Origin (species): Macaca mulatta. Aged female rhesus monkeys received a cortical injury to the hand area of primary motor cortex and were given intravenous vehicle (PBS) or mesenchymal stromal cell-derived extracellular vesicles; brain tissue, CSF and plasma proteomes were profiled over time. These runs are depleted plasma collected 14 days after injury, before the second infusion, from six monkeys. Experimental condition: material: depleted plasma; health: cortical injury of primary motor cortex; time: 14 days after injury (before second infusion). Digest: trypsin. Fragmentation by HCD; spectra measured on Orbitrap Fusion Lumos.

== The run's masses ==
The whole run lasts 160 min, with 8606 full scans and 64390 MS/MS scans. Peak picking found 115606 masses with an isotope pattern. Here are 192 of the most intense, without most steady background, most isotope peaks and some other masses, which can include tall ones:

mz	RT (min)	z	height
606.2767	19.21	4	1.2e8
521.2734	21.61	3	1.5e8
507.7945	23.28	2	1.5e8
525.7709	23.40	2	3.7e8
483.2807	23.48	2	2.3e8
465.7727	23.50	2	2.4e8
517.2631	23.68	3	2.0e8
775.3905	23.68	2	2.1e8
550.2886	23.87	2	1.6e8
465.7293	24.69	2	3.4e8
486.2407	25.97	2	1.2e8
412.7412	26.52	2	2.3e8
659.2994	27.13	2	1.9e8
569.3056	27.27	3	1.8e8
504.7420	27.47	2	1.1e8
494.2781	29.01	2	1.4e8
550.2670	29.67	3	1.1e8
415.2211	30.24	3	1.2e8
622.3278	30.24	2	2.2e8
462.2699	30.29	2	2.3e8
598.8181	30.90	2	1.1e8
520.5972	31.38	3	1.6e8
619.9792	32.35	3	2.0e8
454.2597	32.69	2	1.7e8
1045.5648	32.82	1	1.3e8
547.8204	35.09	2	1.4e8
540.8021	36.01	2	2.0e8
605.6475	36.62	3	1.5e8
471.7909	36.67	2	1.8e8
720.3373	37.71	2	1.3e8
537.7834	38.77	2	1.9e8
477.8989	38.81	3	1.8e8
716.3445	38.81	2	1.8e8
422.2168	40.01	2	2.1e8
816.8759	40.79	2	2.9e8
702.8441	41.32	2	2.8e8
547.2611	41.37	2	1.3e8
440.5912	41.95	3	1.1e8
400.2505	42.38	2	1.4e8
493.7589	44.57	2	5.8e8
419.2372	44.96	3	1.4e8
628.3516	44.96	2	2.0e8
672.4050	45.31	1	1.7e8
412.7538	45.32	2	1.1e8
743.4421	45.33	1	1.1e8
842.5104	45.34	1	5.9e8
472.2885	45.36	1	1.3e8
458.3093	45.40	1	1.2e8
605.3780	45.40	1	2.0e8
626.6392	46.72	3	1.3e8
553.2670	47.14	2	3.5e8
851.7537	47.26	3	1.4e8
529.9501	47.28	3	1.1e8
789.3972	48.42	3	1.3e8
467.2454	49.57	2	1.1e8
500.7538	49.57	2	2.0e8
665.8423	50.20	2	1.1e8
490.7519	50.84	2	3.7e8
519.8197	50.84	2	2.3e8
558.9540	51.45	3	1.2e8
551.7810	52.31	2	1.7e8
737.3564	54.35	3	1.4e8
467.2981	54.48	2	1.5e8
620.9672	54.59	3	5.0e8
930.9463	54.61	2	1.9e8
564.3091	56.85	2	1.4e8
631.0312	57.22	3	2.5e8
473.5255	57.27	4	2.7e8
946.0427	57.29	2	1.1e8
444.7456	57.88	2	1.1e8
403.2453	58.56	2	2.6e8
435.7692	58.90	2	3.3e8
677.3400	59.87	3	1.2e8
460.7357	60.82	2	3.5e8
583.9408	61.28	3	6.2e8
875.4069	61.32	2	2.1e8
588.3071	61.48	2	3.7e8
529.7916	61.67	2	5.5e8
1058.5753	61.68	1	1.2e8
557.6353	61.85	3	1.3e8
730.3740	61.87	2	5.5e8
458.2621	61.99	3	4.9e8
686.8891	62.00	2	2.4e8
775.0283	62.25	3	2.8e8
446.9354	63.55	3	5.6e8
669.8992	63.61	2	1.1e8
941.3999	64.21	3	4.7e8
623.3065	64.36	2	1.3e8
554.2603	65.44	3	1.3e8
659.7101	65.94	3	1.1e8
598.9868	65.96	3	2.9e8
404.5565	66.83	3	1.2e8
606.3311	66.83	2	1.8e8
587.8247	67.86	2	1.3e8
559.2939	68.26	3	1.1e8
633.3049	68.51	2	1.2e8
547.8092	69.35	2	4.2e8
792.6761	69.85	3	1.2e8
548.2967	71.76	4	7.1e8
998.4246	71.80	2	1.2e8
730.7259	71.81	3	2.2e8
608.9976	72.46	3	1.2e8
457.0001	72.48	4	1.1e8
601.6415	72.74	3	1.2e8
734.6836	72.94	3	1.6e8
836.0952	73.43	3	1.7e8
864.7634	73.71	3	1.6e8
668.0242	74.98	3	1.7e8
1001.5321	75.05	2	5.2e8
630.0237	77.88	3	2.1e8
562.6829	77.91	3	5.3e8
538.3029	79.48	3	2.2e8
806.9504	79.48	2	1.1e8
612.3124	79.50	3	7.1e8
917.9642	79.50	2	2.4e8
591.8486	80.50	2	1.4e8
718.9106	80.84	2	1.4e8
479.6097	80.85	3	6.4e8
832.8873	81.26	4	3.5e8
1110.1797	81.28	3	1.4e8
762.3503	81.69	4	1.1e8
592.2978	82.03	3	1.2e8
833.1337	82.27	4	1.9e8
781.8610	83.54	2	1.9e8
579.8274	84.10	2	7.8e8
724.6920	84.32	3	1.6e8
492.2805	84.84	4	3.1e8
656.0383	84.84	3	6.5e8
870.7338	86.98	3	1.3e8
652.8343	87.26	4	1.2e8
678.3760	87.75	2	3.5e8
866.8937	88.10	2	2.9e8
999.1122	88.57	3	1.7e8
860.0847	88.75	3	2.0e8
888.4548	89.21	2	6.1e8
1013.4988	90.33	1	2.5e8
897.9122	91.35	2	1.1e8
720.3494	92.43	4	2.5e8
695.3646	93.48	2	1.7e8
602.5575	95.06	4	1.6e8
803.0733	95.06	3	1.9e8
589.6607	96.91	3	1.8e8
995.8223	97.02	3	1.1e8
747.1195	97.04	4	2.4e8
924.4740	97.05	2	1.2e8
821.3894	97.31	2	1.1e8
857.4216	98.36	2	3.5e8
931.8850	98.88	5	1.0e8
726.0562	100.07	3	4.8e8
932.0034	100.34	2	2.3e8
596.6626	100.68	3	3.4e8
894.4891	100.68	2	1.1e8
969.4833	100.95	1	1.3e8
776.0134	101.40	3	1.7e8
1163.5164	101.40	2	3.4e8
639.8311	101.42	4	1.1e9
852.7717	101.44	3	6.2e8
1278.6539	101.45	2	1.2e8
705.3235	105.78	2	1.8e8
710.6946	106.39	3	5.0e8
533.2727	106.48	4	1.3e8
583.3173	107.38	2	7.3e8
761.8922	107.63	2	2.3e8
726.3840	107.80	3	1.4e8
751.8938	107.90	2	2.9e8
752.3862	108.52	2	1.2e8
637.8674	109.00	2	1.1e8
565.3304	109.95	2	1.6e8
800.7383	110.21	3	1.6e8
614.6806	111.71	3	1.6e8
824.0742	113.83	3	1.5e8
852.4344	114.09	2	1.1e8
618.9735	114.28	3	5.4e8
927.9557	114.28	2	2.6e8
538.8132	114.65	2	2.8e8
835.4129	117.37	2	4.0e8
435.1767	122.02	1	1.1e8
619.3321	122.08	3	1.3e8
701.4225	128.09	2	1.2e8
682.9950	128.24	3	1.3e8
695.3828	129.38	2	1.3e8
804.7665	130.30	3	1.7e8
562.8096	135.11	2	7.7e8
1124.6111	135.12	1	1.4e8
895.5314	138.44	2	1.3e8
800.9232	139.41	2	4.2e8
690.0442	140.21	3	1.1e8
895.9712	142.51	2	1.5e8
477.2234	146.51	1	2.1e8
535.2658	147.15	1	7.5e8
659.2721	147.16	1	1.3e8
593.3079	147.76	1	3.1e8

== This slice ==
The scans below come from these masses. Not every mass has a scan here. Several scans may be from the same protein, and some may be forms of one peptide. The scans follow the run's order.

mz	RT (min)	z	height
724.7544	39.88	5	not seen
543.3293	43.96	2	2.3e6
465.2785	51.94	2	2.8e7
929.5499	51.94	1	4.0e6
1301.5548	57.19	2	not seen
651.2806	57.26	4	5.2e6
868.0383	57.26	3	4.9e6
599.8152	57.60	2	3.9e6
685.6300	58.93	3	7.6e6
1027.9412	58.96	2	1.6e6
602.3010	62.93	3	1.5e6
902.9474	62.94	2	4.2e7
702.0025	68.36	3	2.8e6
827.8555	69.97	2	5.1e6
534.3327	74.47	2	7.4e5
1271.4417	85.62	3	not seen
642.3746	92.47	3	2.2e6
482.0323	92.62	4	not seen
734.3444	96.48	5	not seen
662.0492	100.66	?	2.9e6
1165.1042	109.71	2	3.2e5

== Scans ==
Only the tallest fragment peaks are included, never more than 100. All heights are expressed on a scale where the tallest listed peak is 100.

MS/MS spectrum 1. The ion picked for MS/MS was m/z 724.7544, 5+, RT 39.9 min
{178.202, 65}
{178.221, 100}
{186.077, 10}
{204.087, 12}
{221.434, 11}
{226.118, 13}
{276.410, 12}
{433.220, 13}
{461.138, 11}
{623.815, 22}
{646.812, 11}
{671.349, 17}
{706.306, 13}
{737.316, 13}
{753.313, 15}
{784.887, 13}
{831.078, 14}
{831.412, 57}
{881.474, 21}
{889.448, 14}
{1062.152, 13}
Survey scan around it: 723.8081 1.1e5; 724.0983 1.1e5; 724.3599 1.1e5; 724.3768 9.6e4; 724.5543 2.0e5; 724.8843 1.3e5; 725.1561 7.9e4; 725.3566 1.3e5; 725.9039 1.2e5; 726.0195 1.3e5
Possible identities: no reliable match

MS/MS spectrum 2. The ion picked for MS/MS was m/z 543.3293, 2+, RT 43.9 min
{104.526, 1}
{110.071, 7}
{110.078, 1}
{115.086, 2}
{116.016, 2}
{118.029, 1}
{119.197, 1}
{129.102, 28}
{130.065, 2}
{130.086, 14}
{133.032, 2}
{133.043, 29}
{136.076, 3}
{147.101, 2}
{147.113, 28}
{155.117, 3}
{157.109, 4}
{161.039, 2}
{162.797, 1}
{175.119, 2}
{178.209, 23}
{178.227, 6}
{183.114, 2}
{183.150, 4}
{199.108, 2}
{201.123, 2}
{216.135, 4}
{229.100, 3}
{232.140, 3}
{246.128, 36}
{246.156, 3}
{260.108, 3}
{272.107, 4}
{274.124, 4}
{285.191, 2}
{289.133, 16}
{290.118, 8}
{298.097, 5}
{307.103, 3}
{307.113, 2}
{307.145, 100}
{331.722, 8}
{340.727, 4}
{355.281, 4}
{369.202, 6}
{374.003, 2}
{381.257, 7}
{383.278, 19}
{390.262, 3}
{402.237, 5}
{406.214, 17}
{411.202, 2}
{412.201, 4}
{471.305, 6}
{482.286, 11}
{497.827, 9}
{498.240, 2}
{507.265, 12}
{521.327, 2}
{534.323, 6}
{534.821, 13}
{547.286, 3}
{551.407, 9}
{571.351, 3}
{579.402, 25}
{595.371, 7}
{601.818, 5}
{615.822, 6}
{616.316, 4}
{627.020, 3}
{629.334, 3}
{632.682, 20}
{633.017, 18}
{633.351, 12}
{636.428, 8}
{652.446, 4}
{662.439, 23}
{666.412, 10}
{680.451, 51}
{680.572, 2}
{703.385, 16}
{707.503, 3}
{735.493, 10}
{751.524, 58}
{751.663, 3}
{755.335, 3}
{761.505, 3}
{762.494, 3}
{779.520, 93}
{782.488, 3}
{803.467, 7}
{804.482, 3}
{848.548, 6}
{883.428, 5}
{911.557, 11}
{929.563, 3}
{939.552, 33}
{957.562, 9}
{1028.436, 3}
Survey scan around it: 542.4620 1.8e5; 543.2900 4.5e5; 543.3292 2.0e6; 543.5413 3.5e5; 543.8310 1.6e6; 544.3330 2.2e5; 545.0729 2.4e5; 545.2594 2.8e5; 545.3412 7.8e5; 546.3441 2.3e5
Possible identities:
- RILPVTVC[+57.0215]K - very strong, 99%
Source protein: Complement component C7 (C7, A0A1D5Q0A8)
Fragment annotation:
mz,ion
147.11,y(1)
307.15,y(2)
406.21,y(3)
507.27,y(4)
703.39,y(6)
929.56,y(8)
383.28,b(3)
579.40,b(5)
680.45,b(6)
340.73,b(6)++
779.52,b(7)
390.26,b(7)++
939.55,b(8)
129.10,y(1)-H2O
130.09,y(1)-NH3
289.13,y(2)-H2O
290.12,y(2)-NH3
662.44,b(6)-H2O
331.72,b(6)-H2O++
761.51,b(7)-H2O
762.49,b(7)-NH3
381.26,b(7)-H2O++
355.28,a(3)
551.41,a(5)
751.52,a(7)
911.56,a(8)
534.32,p-H2O++
534.82,p-NH3++
183.11,int. VT-H2O
201.12,int. VT
260.11,int. VC[+57.0215]
133.04,C(cam) immonium
Another precursor seems to contribute: C[+57.0215]LPRQDEEKPLHALLHGR (4+, m/z 543.04): y(1) 175.12, y(2) 232.14, b(2) 274.12, y(3) 369.20, y(4) 482.29, y(5) 595.37, y(6) 666.41, y(7) 803.47

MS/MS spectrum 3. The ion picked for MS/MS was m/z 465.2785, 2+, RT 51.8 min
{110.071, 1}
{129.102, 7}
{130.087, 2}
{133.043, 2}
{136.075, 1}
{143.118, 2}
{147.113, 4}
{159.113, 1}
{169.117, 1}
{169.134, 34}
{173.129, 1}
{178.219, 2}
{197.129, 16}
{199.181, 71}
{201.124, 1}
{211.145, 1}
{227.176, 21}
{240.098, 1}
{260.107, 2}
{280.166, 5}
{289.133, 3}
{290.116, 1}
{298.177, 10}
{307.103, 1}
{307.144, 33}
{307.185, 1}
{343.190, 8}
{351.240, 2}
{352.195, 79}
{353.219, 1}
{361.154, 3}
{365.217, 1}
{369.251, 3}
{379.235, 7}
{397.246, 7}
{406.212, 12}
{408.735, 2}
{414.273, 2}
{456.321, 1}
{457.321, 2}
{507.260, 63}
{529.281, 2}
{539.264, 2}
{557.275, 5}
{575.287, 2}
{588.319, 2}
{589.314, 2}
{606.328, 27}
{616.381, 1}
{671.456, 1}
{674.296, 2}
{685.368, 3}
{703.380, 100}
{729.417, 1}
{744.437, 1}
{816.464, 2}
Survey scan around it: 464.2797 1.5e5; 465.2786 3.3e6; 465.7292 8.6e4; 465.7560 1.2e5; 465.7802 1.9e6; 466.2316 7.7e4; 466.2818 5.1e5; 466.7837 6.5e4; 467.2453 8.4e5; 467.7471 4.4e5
Relative to scan 2, the neutral mass is about 156.10 Da lighter. The peaks in common include scan 2's y(1), y(2), y(3), y(4) and y(6). Shifted by that mass: that scan's b(3) to 227.18 (b(2) here).
Possible identities:
- ILPVTVC[+57.0215]K - very strong, 99%
Source protein: Complement component C7 (C7, A0A1D5Q0A8)
Fragment annotation:
mz,ion
147.11,y(1)
307.14,y(2)
406.21,y(3)
507.26,y(4)
606.33,y(5)
703.38,y(6)
352.20,y(6)++
816.46,y(7)
408.74,y(7)++
227.18,b(2)
129.10,y(1)-H2O
130.09,y(1)-NH3
289.13,y(2)-H2O
290.12,y(2)-NH3
588.32,y(5)-H2O
685.37,y(6)-H2O
343.19,y(6)-H2O++
199.18,a(2)
169.13,int. PV-CO
173.13,int. VT-CO
197.13,int. PV
201.12,int. VT
211.15,int. LP
260.11,int. VC[+57.0215]
280.17,int. PVT-H2O
298.18,int. PVT
361.15,int. TVC[+57.0215]
397.25,int. PVTV
557.28,int. PVTVC[+57.0215]
133.04,C(cam) immonium

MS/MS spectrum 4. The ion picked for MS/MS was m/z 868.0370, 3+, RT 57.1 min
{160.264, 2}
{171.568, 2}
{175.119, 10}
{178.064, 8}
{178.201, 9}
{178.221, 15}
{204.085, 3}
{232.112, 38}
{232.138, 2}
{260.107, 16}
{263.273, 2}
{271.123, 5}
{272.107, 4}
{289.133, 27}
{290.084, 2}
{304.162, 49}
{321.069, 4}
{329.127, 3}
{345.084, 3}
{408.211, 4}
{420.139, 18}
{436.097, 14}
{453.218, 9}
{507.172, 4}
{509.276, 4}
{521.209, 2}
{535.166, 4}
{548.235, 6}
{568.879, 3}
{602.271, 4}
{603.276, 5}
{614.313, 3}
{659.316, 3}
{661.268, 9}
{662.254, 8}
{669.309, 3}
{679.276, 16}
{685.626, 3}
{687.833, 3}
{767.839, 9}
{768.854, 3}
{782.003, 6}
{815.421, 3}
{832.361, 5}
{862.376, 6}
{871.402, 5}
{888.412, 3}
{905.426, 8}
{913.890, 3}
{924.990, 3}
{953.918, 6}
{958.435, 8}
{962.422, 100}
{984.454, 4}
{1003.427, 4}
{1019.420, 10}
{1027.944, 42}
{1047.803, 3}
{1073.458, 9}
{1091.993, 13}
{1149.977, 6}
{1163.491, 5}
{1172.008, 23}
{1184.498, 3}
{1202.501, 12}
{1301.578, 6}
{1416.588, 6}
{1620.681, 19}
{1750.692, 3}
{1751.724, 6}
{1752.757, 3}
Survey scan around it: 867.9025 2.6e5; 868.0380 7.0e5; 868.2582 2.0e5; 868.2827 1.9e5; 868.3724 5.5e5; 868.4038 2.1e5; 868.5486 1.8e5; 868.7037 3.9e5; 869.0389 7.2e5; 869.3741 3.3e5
Possible identities:
- C[+57.0215]VC[+57.0215]KMPYEC[+57.0215]GPSLDVC[+57.0215]ARDER - very strong, 99%
Source protein: Complement component C7 (C7, A0A1D5Q0A8)
Fragment annotation:
mz,ion
175.12,y(1)
304.16,y(2)
905.43,y(7)
453.22,y(7)++
659.32,y(11)++
687.83,y(12)++
767.84,y(13)++
832.36,y(14)++
913.89,y(15)++
962.42,y(16)++
1027.94,y(17)++
1091.99,y(18)++
1172.01,y(19)++
260.11,b(2)
420.14,b(3)
548.24,b(4)
679.28,b(5)
1149.98,b(19)++
888.41,y(7)-NH3
1003.43,y(8)-NH3
602.27,y(10)-NH3++
953.92,y(16)-NH3++
1019.42,y(17)-NH3++
1163.49,y(19)-NH3++
661.27,b(5)-H2O
662.25,b(5)-NH3
232.11,a(2)
862.38,p-NH3+++
289.13,int. C[+57.0215]K
290.08,int. EC[+57.0215]
521.21,int. MPYE

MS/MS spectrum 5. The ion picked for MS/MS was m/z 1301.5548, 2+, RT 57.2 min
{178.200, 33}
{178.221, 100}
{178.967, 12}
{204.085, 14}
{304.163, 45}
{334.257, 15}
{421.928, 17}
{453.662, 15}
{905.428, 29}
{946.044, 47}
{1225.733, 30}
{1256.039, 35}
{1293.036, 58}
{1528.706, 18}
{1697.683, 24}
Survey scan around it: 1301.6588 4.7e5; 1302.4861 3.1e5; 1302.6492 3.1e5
Possible identities:
- C[+57.0215]VC[+57.0215]KMPYEC[+57.0215]GPSLDVC[+57.0215]ARDER - weak, 60%
Source protein: Complement component C7 (C7, A0A1D5Q0A8), if the peptide is right
Fragment annotation:
mz,ion
304.16,y(2)
905.43,y(7)
1697.68,b(14)
1293.04,p-NH3++

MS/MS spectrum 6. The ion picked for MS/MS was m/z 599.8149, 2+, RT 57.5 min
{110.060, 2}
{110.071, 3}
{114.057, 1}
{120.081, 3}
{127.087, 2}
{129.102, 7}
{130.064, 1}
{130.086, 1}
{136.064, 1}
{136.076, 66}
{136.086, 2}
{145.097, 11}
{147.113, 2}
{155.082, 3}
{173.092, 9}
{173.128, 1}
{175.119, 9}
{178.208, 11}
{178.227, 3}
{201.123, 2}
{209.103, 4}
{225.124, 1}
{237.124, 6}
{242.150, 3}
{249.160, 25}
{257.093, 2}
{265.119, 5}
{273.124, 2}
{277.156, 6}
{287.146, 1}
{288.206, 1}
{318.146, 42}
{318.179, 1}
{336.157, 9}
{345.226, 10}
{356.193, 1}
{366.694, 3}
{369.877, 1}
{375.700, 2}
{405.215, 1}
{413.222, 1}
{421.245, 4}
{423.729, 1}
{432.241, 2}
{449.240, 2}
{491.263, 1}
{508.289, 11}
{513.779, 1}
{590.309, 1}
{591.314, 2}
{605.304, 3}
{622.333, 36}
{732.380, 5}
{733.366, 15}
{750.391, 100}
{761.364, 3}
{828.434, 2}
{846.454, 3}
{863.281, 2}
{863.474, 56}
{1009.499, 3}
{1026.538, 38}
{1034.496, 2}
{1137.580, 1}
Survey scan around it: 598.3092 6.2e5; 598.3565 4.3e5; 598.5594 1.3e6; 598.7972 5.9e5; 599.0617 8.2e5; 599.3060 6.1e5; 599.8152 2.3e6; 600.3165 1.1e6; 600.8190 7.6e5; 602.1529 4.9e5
Possible identities:
- ATYIQNYGLR - very strong, 99%
Source protein: Di-N-acetylchitobiase (EGK_21572, G8F195)
Fragment annotation:
mz,ion
175.12,y(1)
288.21,y(2)
345.23,y(3)
508.29,y(4)
622.33,y(5)
750.39,y(6)
375.70,y(6)++
863.47,y(7)
432.24,y(7)++
1026.54,y(8)
513.78,y(8)++
173.09,b(2)
336.16,b(3)
449.24,b(4)
491.26,y(4)-NH3
605.30,y(5)-NH3
733.37,y(6)-NH3
846.45,y(7)-NH3
423.73,y(7)-NH3++
155.08,b(2)-H2O
318.15,b(3)-H2O
145.10,a(2)
421.25,a(4)
237.12,int. TY-CO
242.15,int. IQ
249.16,int. YI-CO
265.12,int. TY
277.16,int. YI
356.19,int. IQN
405.22,int. YIQ
136.08,Y immonium

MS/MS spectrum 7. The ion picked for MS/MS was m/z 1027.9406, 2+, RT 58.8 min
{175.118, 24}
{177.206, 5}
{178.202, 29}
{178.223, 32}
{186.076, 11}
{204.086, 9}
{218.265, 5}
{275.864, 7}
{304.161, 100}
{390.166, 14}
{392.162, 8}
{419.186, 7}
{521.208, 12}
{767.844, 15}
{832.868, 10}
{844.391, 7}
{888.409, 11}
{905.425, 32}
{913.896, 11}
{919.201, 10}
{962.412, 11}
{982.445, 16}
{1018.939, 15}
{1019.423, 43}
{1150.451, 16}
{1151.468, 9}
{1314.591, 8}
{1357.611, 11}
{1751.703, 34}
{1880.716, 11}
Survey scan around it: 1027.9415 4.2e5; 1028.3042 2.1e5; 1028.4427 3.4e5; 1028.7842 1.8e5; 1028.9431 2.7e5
Relative to scan 4, this peptide measures about 547.22 Da lighter. The peaks in common include scan 4's y(1), y(2), y(7), y(13)++, y(15)++ and y(16)++.
Possible identities:
- MPYEC[+57.0215]GPSLDVC[+57.0215]ARDER - very strong, 99%
Source protein: Complement component C7 (C7, A0A1D5Q0A8)
Fragment annotation:
mz,ion
175.12,y(1)
304.16,y(2)
419.19,y(3)
905.43,y(7)
767.84,y(13)++
913.90,y(15)++
962.41,y(16)++
392.16,b(3)
521.21,b(4)
1150.45,b(10)
1751.70,b(15)
888.41,y(7)-NH3
1357.61,y(12)-NH3
1018.94,p-H2O++
1019.42,p-NH3++
390.17,int. PYE

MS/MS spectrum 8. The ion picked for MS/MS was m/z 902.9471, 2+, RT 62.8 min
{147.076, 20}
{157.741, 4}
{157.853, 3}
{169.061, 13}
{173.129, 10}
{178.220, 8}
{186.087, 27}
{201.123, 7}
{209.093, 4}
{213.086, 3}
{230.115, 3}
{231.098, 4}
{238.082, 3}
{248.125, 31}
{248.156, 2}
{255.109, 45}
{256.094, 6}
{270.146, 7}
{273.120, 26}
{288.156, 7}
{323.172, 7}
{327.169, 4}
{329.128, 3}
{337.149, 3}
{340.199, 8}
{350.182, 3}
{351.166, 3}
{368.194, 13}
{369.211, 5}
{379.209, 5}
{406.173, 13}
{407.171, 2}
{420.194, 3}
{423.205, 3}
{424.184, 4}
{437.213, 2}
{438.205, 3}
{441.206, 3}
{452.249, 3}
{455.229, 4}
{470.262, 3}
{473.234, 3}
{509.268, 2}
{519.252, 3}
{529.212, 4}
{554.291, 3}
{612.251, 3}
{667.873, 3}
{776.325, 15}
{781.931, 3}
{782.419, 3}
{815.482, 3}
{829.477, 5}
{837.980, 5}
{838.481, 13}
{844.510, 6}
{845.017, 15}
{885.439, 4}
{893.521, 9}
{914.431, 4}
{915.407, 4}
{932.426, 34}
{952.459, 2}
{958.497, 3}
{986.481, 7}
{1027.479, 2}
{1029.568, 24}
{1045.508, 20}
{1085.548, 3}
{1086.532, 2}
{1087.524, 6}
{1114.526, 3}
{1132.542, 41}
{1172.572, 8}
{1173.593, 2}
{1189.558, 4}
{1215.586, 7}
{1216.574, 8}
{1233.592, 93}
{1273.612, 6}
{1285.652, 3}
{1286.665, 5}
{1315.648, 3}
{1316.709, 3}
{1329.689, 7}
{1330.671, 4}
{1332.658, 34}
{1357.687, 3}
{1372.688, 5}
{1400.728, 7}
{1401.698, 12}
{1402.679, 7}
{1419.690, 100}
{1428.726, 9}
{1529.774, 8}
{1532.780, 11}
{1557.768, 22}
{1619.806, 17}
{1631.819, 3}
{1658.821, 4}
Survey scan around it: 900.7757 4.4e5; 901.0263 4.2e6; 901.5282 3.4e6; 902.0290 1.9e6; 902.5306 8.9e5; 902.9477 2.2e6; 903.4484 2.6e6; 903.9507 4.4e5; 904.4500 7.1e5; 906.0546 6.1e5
Possible identities:
- GQSISVTSIRPC[+57.0215]AAETQ - very strong, 99%
Source protein: Complement component C7 (C7, A0A1D5Q0A8)
Fragment annotation:
mz,ion
147.08,y(1)
248.13,y(2)
776.33,y(7)
932.43,y(8)
1045.51,y(9)
1132.54,y(10)
1233.59,y(11)
1332.66,y(12)
1419.69,y(13)
1532.78,y(14)
1619.81,y(15)
186.09,b(2)
273.12,b(3)
473.23,b(5)
1029.57,b(10)
1357.69,b(13)
1428.73,b(14)
1557.77,b(15)
1658.82,b(16)
230.12,y(2)-H2O
231.10,y(2)-NH3
915.41,y(8)-NH3
1114.53,y(10)-H2O
1215.59,y(11)-H2O
1216.57,y(11)-NH3
169.06,b(2)-NH3
255.11,b(3)-H2O
256.09,b(3)-NH3
368.19,b(4)-H2O
455.23,b(5)-H2O
554.29,b(6)-H2O
1329.69,a(13)
1400.73,a(14)
1529.77,a(15)
173.13,int. SI-CO
201.12,int. SI
270.15,int. SIS-H2O
288.16,int. SIS
329.13,int. PC[+57.0215]A
529.21,int. PC[+57.0215]AAE

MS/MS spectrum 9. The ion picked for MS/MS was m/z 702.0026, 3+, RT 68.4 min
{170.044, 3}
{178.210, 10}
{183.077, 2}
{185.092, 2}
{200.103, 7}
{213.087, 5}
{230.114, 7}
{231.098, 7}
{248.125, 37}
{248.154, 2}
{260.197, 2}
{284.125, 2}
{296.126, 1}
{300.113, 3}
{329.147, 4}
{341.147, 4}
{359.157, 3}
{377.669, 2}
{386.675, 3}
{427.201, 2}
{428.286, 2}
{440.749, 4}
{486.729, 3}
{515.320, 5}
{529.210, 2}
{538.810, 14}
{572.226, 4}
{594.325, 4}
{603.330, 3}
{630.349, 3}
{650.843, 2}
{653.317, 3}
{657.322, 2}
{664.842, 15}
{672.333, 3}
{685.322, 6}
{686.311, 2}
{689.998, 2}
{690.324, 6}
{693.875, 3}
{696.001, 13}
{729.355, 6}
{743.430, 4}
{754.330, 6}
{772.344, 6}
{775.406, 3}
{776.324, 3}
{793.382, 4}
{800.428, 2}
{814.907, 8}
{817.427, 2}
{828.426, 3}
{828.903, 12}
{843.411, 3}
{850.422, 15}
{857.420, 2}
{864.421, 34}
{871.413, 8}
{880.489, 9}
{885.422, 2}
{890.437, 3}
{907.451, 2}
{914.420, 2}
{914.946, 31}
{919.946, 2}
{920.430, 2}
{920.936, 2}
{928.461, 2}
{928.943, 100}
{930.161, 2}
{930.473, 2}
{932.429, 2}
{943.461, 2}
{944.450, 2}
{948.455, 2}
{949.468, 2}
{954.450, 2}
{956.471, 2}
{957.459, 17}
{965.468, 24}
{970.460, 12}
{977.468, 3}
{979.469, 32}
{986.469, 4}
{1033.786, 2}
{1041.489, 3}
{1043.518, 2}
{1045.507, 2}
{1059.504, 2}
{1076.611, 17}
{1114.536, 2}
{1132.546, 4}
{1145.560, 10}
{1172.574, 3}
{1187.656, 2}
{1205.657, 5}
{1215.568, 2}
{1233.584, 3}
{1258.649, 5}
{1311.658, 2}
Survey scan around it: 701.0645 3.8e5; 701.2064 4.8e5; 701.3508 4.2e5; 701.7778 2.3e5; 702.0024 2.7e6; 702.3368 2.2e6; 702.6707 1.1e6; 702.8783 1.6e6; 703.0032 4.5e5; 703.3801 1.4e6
Compared with scan 8, the neutral mass is about 299.11 Da heavier. The peaks in common include that scan's y(2), y(7), y(8), y(9), y(10) and y(11). Shifted by that mass: scan 8's b(3) to 572.23 (b(5) here), b(5) to 772.34 (b(7) here).
Possible identities:
- C[+39.9949]RGQSISVTSIRPC[+57.0215]AAETQ - moderate, 70%
Source protein: Complement component C7 (C7, A0A1D5Q0A8), if the peptide is right
Fragment annotation:
mz,ion
248.13,y(2)
776.32,y(7)
932.43,y(8)
1045.51,y(9)
1132.55,y(10)
1233.58,y(11)
300.11,b(2)
572.23,b(5)
772.34,b(7)
386.68,b(7)++
871.41,b(8)
486.73,b(9)++
1172.57,b(11)
664.84,b(12)++
793.38,b(14)++
828.90,b(15)++
864.42,b(16)++
928.94,b(17)++
979.47,b(18)++
230.11,y(2)-H2O
231.10,y(2)-NH3
359.16,y(3)-H2O
914.42,y(8)-H2O
1114.54,y(10)-H2O
754.33,b(7)-H2O
377.67,b(7)-H2O++
427.20,b(8)-H2O++
954.45,b(9)-H2O
1041.49,b(10)-H2O
1311.66,b(12)-NH3
919.95,b(17)-H2O++
920.43,b(17)-NH3++
970.46,b(18)-H2O++
843.41,a(8)
696.00,p-H2O+++
529.21,int. PC[+57.0215]AAE
920.94,b(17)-NH3++ M+1

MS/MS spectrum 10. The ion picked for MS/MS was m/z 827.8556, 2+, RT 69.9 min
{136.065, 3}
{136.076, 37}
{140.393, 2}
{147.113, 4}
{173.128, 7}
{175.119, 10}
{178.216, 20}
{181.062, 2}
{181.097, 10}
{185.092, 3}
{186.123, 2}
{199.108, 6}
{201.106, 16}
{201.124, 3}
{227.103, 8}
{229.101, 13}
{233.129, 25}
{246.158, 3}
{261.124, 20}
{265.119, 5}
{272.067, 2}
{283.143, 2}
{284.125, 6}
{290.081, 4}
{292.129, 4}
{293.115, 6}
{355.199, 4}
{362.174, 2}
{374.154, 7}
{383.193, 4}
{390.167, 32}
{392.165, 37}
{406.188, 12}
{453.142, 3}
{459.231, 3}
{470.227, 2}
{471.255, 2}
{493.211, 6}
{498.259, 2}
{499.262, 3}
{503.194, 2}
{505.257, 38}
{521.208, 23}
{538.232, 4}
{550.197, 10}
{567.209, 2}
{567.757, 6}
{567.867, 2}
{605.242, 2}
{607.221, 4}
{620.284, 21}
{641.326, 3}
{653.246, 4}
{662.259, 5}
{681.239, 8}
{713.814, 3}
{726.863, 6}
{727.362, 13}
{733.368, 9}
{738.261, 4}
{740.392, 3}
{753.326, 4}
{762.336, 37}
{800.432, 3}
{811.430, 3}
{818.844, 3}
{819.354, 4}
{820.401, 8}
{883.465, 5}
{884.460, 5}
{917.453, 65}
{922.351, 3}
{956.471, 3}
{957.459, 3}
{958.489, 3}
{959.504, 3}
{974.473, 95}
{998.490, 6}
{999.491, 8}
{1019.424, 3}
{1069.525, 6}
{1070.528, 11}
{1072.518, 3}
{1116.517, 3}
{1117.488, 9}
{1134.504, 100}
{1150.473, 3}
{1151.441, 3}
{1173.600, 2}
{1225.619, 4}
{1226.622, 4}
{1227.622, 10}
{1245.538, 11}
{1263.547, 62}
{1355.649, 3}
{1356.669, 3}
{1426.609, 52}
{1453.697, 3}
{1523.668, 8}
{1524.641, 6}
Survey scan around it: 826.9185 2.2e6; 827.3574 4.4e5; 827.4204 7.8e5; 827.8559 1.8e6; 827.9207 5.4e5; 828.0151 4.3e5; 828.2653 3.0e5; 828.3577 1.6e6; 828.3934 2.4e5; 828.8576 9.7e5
Relative to scan 7, the neutral mass is about 400.17 Da lighter. Shared peaks include scan 7's b(3), b(4) and y(1). Shifted by that mass, divided by the ion's charge: scan 7's y(7) to 505.26 (y(4) here), y(13)++ to 567.76 (y(10)++ here), y(15)++ to 713.81 (y(12)++ here), y(16)++ to 762.34 (y(13)++ here).
Possible identities:
- MPYEC[+57.0215]GPSLDVC[+57.0215]AR - very strong, 99%
Source protein: Complement component C7 (C7, A0A1D5Q0A8)
Fragment annotation:
mz,ion
175.12,y(1)
246.16,y(2)
406.19,y(3)
505.26,y(4)
620.28,y(5)
733.37,y(6)
820.40,y(7)
917.45,y(8)
459.23,y(8)++
974.47,y(9)
1134.50,y(10)
567.76,y(10)++
1263.55,y(11)
1426.61,y(12)
713.81,y(12)++
1523.67,y(13)
762.34,y(13)++
229.10,b(2)
392.17,b(3)
521.21,b(4)
681.24,b(5)
738.26,b(6)
922.35,b(8)
956.47,y(9)-H2O
1117.49,y(10)-NH3
1245.54,y(11)-H2O
753.33,y(13)-H2O++
374.15,b(3)-H2O
503.19,b(4)-H2O
201.11,a(2)
493.21,a(4)
653.25,a(5)
173.13,int. SL-CO
185.09,int. PS
201.12,int. SL
233.13,int. PY-CO
261.12,int. PY
265.12,int. YE-CO
290.08,int. EC[+57.0215]
293.12,int. YE
355.20,int. GPSL
390.17,int. PYE
453.14,int. YEC[+57.0215]
550.20,int. PYEC[+57.0215]
607.22,int. PYEC[+57.0215]G
136.08,Y immonium

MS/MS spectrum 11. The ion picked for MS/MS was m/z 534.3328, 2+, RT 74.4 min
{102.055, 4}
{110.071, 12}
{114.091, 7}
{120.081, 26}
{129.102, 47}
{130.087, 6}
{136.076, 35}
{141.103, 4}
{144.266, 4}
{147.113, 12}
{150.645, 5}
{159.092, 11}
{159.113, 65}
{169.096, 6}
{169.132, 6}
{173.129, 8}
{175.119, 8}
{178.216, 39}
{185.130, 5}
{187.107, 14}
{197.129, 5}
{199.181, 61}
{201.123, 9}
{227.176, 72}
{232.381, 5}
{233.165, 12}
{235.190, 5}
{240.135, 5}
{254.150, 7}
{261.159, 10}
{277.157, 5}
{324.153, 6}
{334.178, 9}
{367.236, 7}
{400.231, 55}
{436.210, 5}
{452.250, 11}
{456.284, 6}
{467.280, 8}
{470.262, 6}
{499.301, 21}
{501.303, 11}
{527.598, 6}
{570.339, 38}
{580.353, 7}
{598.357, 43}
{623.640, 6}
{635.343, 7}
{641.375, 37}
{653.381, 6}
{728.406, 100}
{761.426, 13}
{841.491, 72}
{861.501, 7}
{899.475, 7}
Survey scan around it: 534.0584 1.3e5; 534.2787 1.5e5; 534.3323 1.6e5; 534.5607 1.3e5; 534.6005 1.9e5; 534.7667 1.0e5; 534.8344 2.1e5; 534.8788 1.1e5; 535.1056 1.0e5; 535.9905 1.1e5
Possible identities:
- LLLSAAVPAGR - very strong, 99%
Source protein: Chitotriosidase-1 (CHIT1, F7E1Y2)
Fragment annotation:
mz,ion
175.12,y(1)
400.23,y(4)
499.30,y(5)
570.34,y(6)
641.38,y(7)
728.41,y(8)
841.49,y(9)
227.18,b(2)
277.16,y(6)-NH3++
199.18,a(2)
141.10,int. PA-CO
169.10,int. PA
169.13,int. VP-CO
173.13,int. LS-CO
197.13,int. VP
201.12,int. LS

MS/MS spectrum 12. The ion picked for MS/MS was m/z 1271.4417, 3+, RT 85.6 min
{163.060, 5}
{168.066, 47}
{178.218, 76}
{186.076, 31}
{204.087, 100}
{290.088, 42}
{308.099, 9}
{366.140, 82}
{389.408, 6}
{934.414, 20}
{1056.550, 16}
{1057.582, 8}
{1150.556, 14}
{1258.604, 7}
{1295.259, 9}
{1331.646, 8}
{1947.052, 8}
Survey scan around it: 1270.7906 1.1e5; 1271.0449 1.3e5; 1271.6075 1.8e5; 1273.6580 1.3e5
Possible identities: no peptide assigned

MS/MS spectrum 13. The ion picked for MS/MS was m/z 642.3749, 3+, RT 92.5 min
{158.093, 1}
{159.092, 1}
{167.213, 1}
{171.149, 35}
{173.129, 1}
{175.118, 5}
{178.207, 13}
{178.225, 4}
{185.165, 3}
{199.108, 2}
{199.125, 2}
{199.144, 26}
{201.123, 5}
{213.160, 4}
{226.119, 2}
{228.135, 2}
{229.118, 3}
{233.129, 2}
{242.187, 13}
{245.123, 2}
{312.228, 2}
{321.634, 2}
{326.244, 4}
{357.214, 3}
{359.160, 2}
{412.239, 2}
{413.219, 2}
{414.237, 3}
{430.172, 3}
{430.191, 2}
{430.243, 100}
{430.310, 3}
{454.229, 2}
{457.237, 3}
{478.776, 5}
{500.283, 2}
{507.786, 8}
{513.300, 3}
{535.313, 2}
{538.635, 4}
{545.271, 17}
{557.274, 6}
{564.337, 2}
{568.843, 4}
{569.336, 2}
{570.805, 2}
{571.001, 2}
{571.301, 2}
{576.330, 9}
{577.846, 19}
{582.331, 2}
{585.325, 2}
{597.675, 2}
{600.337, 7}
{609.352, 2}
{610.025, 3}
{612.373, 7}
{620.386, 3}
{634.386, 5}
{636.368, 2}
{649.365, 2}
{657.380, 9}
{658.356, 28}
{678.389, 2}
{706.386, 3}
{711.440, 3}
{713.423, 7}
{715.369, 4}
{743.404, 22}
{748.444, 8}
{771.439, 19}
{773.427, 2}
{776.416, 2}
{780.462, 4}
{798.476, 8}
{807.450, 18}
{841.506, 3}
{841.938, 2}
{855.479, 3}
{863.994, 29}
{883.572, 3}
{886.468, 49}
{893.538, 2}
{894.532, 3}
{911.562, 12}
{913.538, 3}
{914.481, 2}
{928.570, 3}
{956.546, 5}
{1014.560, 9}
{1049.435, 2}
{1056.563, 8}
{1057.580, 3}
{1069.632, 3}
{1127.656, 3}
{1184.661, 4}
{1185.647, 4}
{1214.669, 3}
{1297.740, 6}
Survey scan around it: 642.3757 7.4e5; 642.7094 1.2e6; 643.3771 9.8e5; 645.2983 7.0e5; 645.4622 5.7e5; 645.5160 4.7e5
Possible identities:
- VVLKGDVSLKDIIDPASR - very strong, 99%
Source protein: Di-N-acetylchitobiase (EGK_21572, G8F195)
Fragment annotation:
mz,ion
175.12,y(1)
430.24,y(4)
545.27,y(5)
658.36,y(6)
771.44,y(7)
886.47,y(8)
1014.56,y(9)
507.79,y(9)++
1127.66,y(10)
1214.67,y(11)
657.38,y(12)++
743.40,y(14)++
807.45,y(15)++
538.64,y(15)+++
863.99,y(16)++
576.33,y(16)+++
913.54,y(17)++
609.35,y(17)+++
199.14,b(2)
312.23,b(3)
612.37,b(6)
711.44,b(7)
798.48,b(8)
911.56,b(9)
577.85,b(11)++
634.39,b(12)++
748.44,b(14)++
158.09,y(1)-NH3
245.12,y(2)-NH3
413.22,y(4)-NH3
706.39,y(13)-NH3++
855.48,y(16)-NH3++
780.46,b(8)-H2O
893.54,b(9)-H2O
894.53,b(9)-NH3
568.84,b(11)-H2O++
569.34,b(11)-NH3++
171.15,a(2)
636.37,p-H2O+++
173.13,int. SL-CO
185.17,int. VL-CO
201.12,int. SL
213.16,int. VL
229.12,int. DI
242.19,int. LK
357.21,int. LKD
359.16,int. GDVS
414.24,int. LKGD

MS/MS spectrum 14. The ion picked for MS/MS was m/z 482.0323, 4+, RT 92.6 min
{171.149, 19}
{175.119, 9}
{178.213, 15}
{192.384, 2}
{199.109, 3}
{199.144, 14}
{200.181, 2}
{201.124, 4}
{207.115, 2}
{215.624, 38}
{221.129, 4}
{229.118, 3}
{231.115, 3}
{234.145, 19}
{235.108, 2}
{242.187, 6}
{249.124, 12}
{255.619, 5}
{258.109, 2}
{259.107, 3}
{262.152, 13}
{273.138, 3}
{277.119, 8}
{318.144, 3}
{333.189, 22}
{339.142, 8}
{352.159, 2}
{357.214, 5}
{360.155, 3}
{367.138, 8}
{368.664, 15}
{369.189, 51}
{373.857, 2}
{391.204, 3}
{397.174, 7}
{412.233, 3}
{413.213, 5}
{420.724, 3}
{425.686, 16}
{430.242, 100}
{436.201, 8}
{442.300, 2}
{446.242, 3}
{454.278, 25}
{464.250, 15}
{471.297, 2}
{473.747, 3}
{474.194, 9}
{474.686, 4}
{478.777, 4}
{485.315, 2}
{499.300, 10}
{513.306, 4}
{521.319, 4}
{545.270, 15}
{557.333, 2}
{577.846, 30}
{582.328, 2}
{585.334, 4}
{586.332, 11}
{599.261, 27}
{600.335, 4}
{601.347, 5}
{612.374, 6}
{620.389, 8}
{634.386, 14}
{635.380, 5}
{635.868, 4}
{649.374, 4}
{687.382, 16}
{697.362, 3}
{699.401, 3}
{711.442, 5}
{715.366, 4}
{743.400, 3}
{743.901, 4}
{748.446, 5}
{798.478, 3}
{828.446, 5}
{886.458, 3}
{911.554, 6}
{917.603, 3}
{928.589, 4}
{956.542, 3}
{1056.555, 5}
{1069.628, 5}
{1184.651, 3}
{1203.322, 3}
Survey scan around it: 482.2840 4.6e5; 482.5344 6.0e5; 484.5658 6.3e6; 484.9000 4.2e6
Same neutral mass as scan 13, at another charge and at about the same time. The peaks in common include scan 13's b(11)++, b(12)++, b(14)++, y(1), y(4), y(5), y(8) and y(14)++.
Possible identities:
- VVLKGDVSLKDIIDPASR - very strong, 99%
Source protein: Di-N-acetylchitobiase (EGK_21572, G8F195)
Fragment annotation:
mz,ion
175.12,y(1)
262.15,y(2)
333.19,y(3)
430.24,y(4)
215.62,y(4)++
545.27,y(5)
273.14,y(5)++
886.46,y(8)
743.40,y(14)++
199.14,b(2)
612.37,b(6)
711.44,b(7)
798.48,b(8)
911.55,b(9)
577.85,b(11)++
634.39,b(12)++
748.45,b(14)++
499.30,b(14)+++
412.23,y(4)-H2O
413.21,y(4)-NH3
171.15,a(2)
201.12,int. SL
229.12,int. DI
242.19,int. LK
357.21,int. LKD
743.90,y(14)++ M+1

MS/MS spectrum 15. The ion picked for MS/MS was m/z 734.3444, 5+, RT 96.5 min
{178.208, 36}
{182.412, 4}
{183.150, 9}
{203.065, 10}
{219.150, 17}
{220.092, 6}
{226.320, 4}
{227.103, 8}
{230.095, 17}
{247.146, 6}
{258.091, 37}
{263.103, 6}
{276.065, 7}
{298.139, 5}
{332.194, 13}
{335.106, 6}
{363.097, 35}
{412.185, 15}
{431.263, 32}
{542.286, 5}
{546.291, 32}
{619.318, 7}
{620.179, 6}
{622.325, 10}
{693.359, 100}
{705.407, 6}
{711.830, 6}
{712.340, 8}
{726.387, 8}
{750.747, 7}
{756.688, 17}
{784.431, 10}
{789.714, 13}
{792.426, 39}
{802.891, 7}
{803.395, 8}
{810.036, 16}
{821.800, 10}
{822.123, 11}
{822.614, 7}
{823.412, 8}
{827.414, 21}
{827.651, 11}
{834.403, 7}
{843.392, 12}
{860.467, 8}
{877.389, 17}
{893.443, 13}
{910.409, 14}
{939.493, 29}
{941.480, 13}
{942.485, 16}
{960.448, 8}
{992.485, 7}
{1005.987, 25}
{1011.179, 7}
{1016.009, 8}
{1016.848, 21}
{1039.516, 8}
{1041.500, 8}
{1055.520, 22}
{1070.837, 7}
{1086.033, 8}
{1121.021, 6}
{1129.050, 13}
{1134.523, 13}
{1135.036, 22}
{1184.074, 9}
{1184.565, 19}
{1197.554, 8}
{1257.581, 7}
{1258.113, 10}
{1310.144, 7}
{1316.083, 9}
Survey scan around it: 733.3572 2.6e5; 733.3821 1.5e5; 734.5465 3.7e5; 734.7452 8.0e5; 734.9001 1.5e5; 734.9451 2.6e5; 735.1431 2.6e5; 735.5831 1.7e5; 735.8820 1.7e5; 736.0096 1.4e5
Possible identities:
- SDC[+57.0215]PC[+57.0215]PEPELC[+57.0215]RPIRHHPDFEVFVFDVGQK - strong, 90%
Source protein: Di-N-acetylchitobiase (EGK_21572, G8F195)
Fragment annotation:
mz,ion
332.19,y(3)
431.26,y(4)
546.29,y(5)
693.36,y(6)
792.43,y(7)
939.49,y(8)
941.48,y(23)+++
1016.85,y(25)+++
203.07,b(2)
363.10,b(3)
620.18,b(5)
877.39,b(21)+++
910.41,b(22)+++
823.41,y(14)-H2O++
335.11,a(3)

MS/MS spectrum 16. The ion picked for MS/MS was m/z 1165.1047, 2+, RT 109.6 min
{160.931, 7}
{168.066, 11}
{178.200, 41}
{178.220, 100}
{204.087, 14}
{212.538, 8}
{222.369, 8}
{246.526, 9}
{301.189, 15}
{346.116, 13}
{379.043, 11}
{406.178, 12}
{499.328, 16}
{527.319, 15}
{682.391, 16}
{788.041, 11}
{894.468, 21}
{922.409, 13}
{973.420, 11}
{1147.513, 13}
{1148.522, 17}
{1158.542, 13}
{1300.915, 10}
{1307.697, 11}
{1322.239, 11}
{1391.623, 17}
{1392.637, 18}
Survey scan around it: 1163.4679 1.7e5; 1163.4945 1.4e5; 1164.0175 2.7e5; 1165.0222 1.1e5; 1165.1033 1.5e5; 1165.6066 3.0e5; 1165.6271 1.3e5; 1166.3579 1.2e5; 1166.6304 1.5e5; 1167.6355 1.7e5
Possible identities: no reliable match

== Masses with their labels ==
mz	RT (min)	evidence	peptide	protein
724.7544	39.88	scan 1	unlabelled	-
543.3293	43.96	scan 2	RILPVTVC[+57.0215]K	Complement component C7 (A0A1D5Q0A8)
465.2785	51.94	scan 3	ILPVTVC[+57.0215]K	Complement component C7 (A0A1D5Q0A8)
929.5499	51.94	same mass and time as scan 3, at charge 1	ILPVTVC[+57.0215]K	Complement component C7 (A0A1D5Q0A8)
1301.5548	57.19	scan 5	C[+57.0215]VC[+57.0215]KMPYEC[+57.0215]GPSLDVC[+57.0215]ARDER (uncertain)	Complement component C7 (A0A1D5Q0A8), if the peptide is right
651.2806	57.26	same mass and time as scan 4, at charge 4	C[+57.0215]VC[+57.0215]KMPYEC[+57.0215]GPSLDVC[+57.0215]ARDER	Complement component C7 (A0A1D5Q0A8)
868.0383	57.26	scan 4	C[+57.0215]VC[+57.0215]KMPYEC[+57.0215]GPSLDVC[+57.0215]ARDER	Complement component C7 (A0A1D5Q0A8)
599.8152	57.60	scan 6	ATYIQNYGLR	Di-N-acetylchitobiase (G8F195)
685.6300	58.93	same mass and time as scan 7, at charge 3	MPYEC[+57.0215]GPSLDVC[+57.0215]ARDER	Complement component C7 (A0A1D5Q0A8)
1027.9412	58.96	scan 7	MPYEC[+57.0215]GPSLDVC[+57.0215]ARDER	Complement component C7 (A0A1D5Q0A8)
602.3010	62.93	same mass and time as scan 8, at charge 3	GQSISVTSIRPC[+57.0215]AAETQ	Complement component C7 (A0A1D5Q0A8)
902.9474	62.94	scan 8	GQSISVTSIRPC[+57.0215]AAETQ	Complement component C7 (A0A1D5Q0A8)
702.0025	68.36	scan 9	C[+39.9949]RGQSISVTSIRPC[+57.0215]AAETQ (uncertain)	Complement component C7 (A0A1D5Q0A8), if the peptide is right
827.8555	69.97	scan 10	MPYEC[+57.0215]GPSLDVC[+57.0215]AR	Complement component C7 (A0A1D5Q0A8)
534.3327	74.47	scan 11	LLLSAAVPAGR	CHIT1
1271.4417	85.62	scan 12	unlabelled	-
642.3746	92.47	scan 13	VVLKGDVSLKDIIDPASR	Di-N-acetylchitobiase (G8F195)
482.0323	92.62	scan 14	VVLKGDVSLKDIIDPASR	Di-N-acetylchitobiase (G8F195)
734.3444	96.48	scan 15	SDC[+57.0215]PC[+57.0215]PEPELC[+57.0215]RPIRHHPDFEVFVFDVGQK	Di-N-acetylchitobiase (G8F195)
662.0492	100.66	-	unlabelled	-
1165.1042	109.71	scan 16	unlabelled	-

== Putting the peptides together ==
- Scans 2, 3, 4, 7, 8 and 10: 6 peptides of Complement component C7 (C7, A0A1D5Q0A8). These scans cover residues 725-745, 748-756 and 839-855 of its 855 residues. Scans 5 and 9 may belong here too.
- Scans 6, 13, 14 and 15: 3 peptides of Di-N-acetylchitobiase (EGK_21572, G8F195). These scans cover residues 36-65, 99-116 and 337-346 of its 382 residues.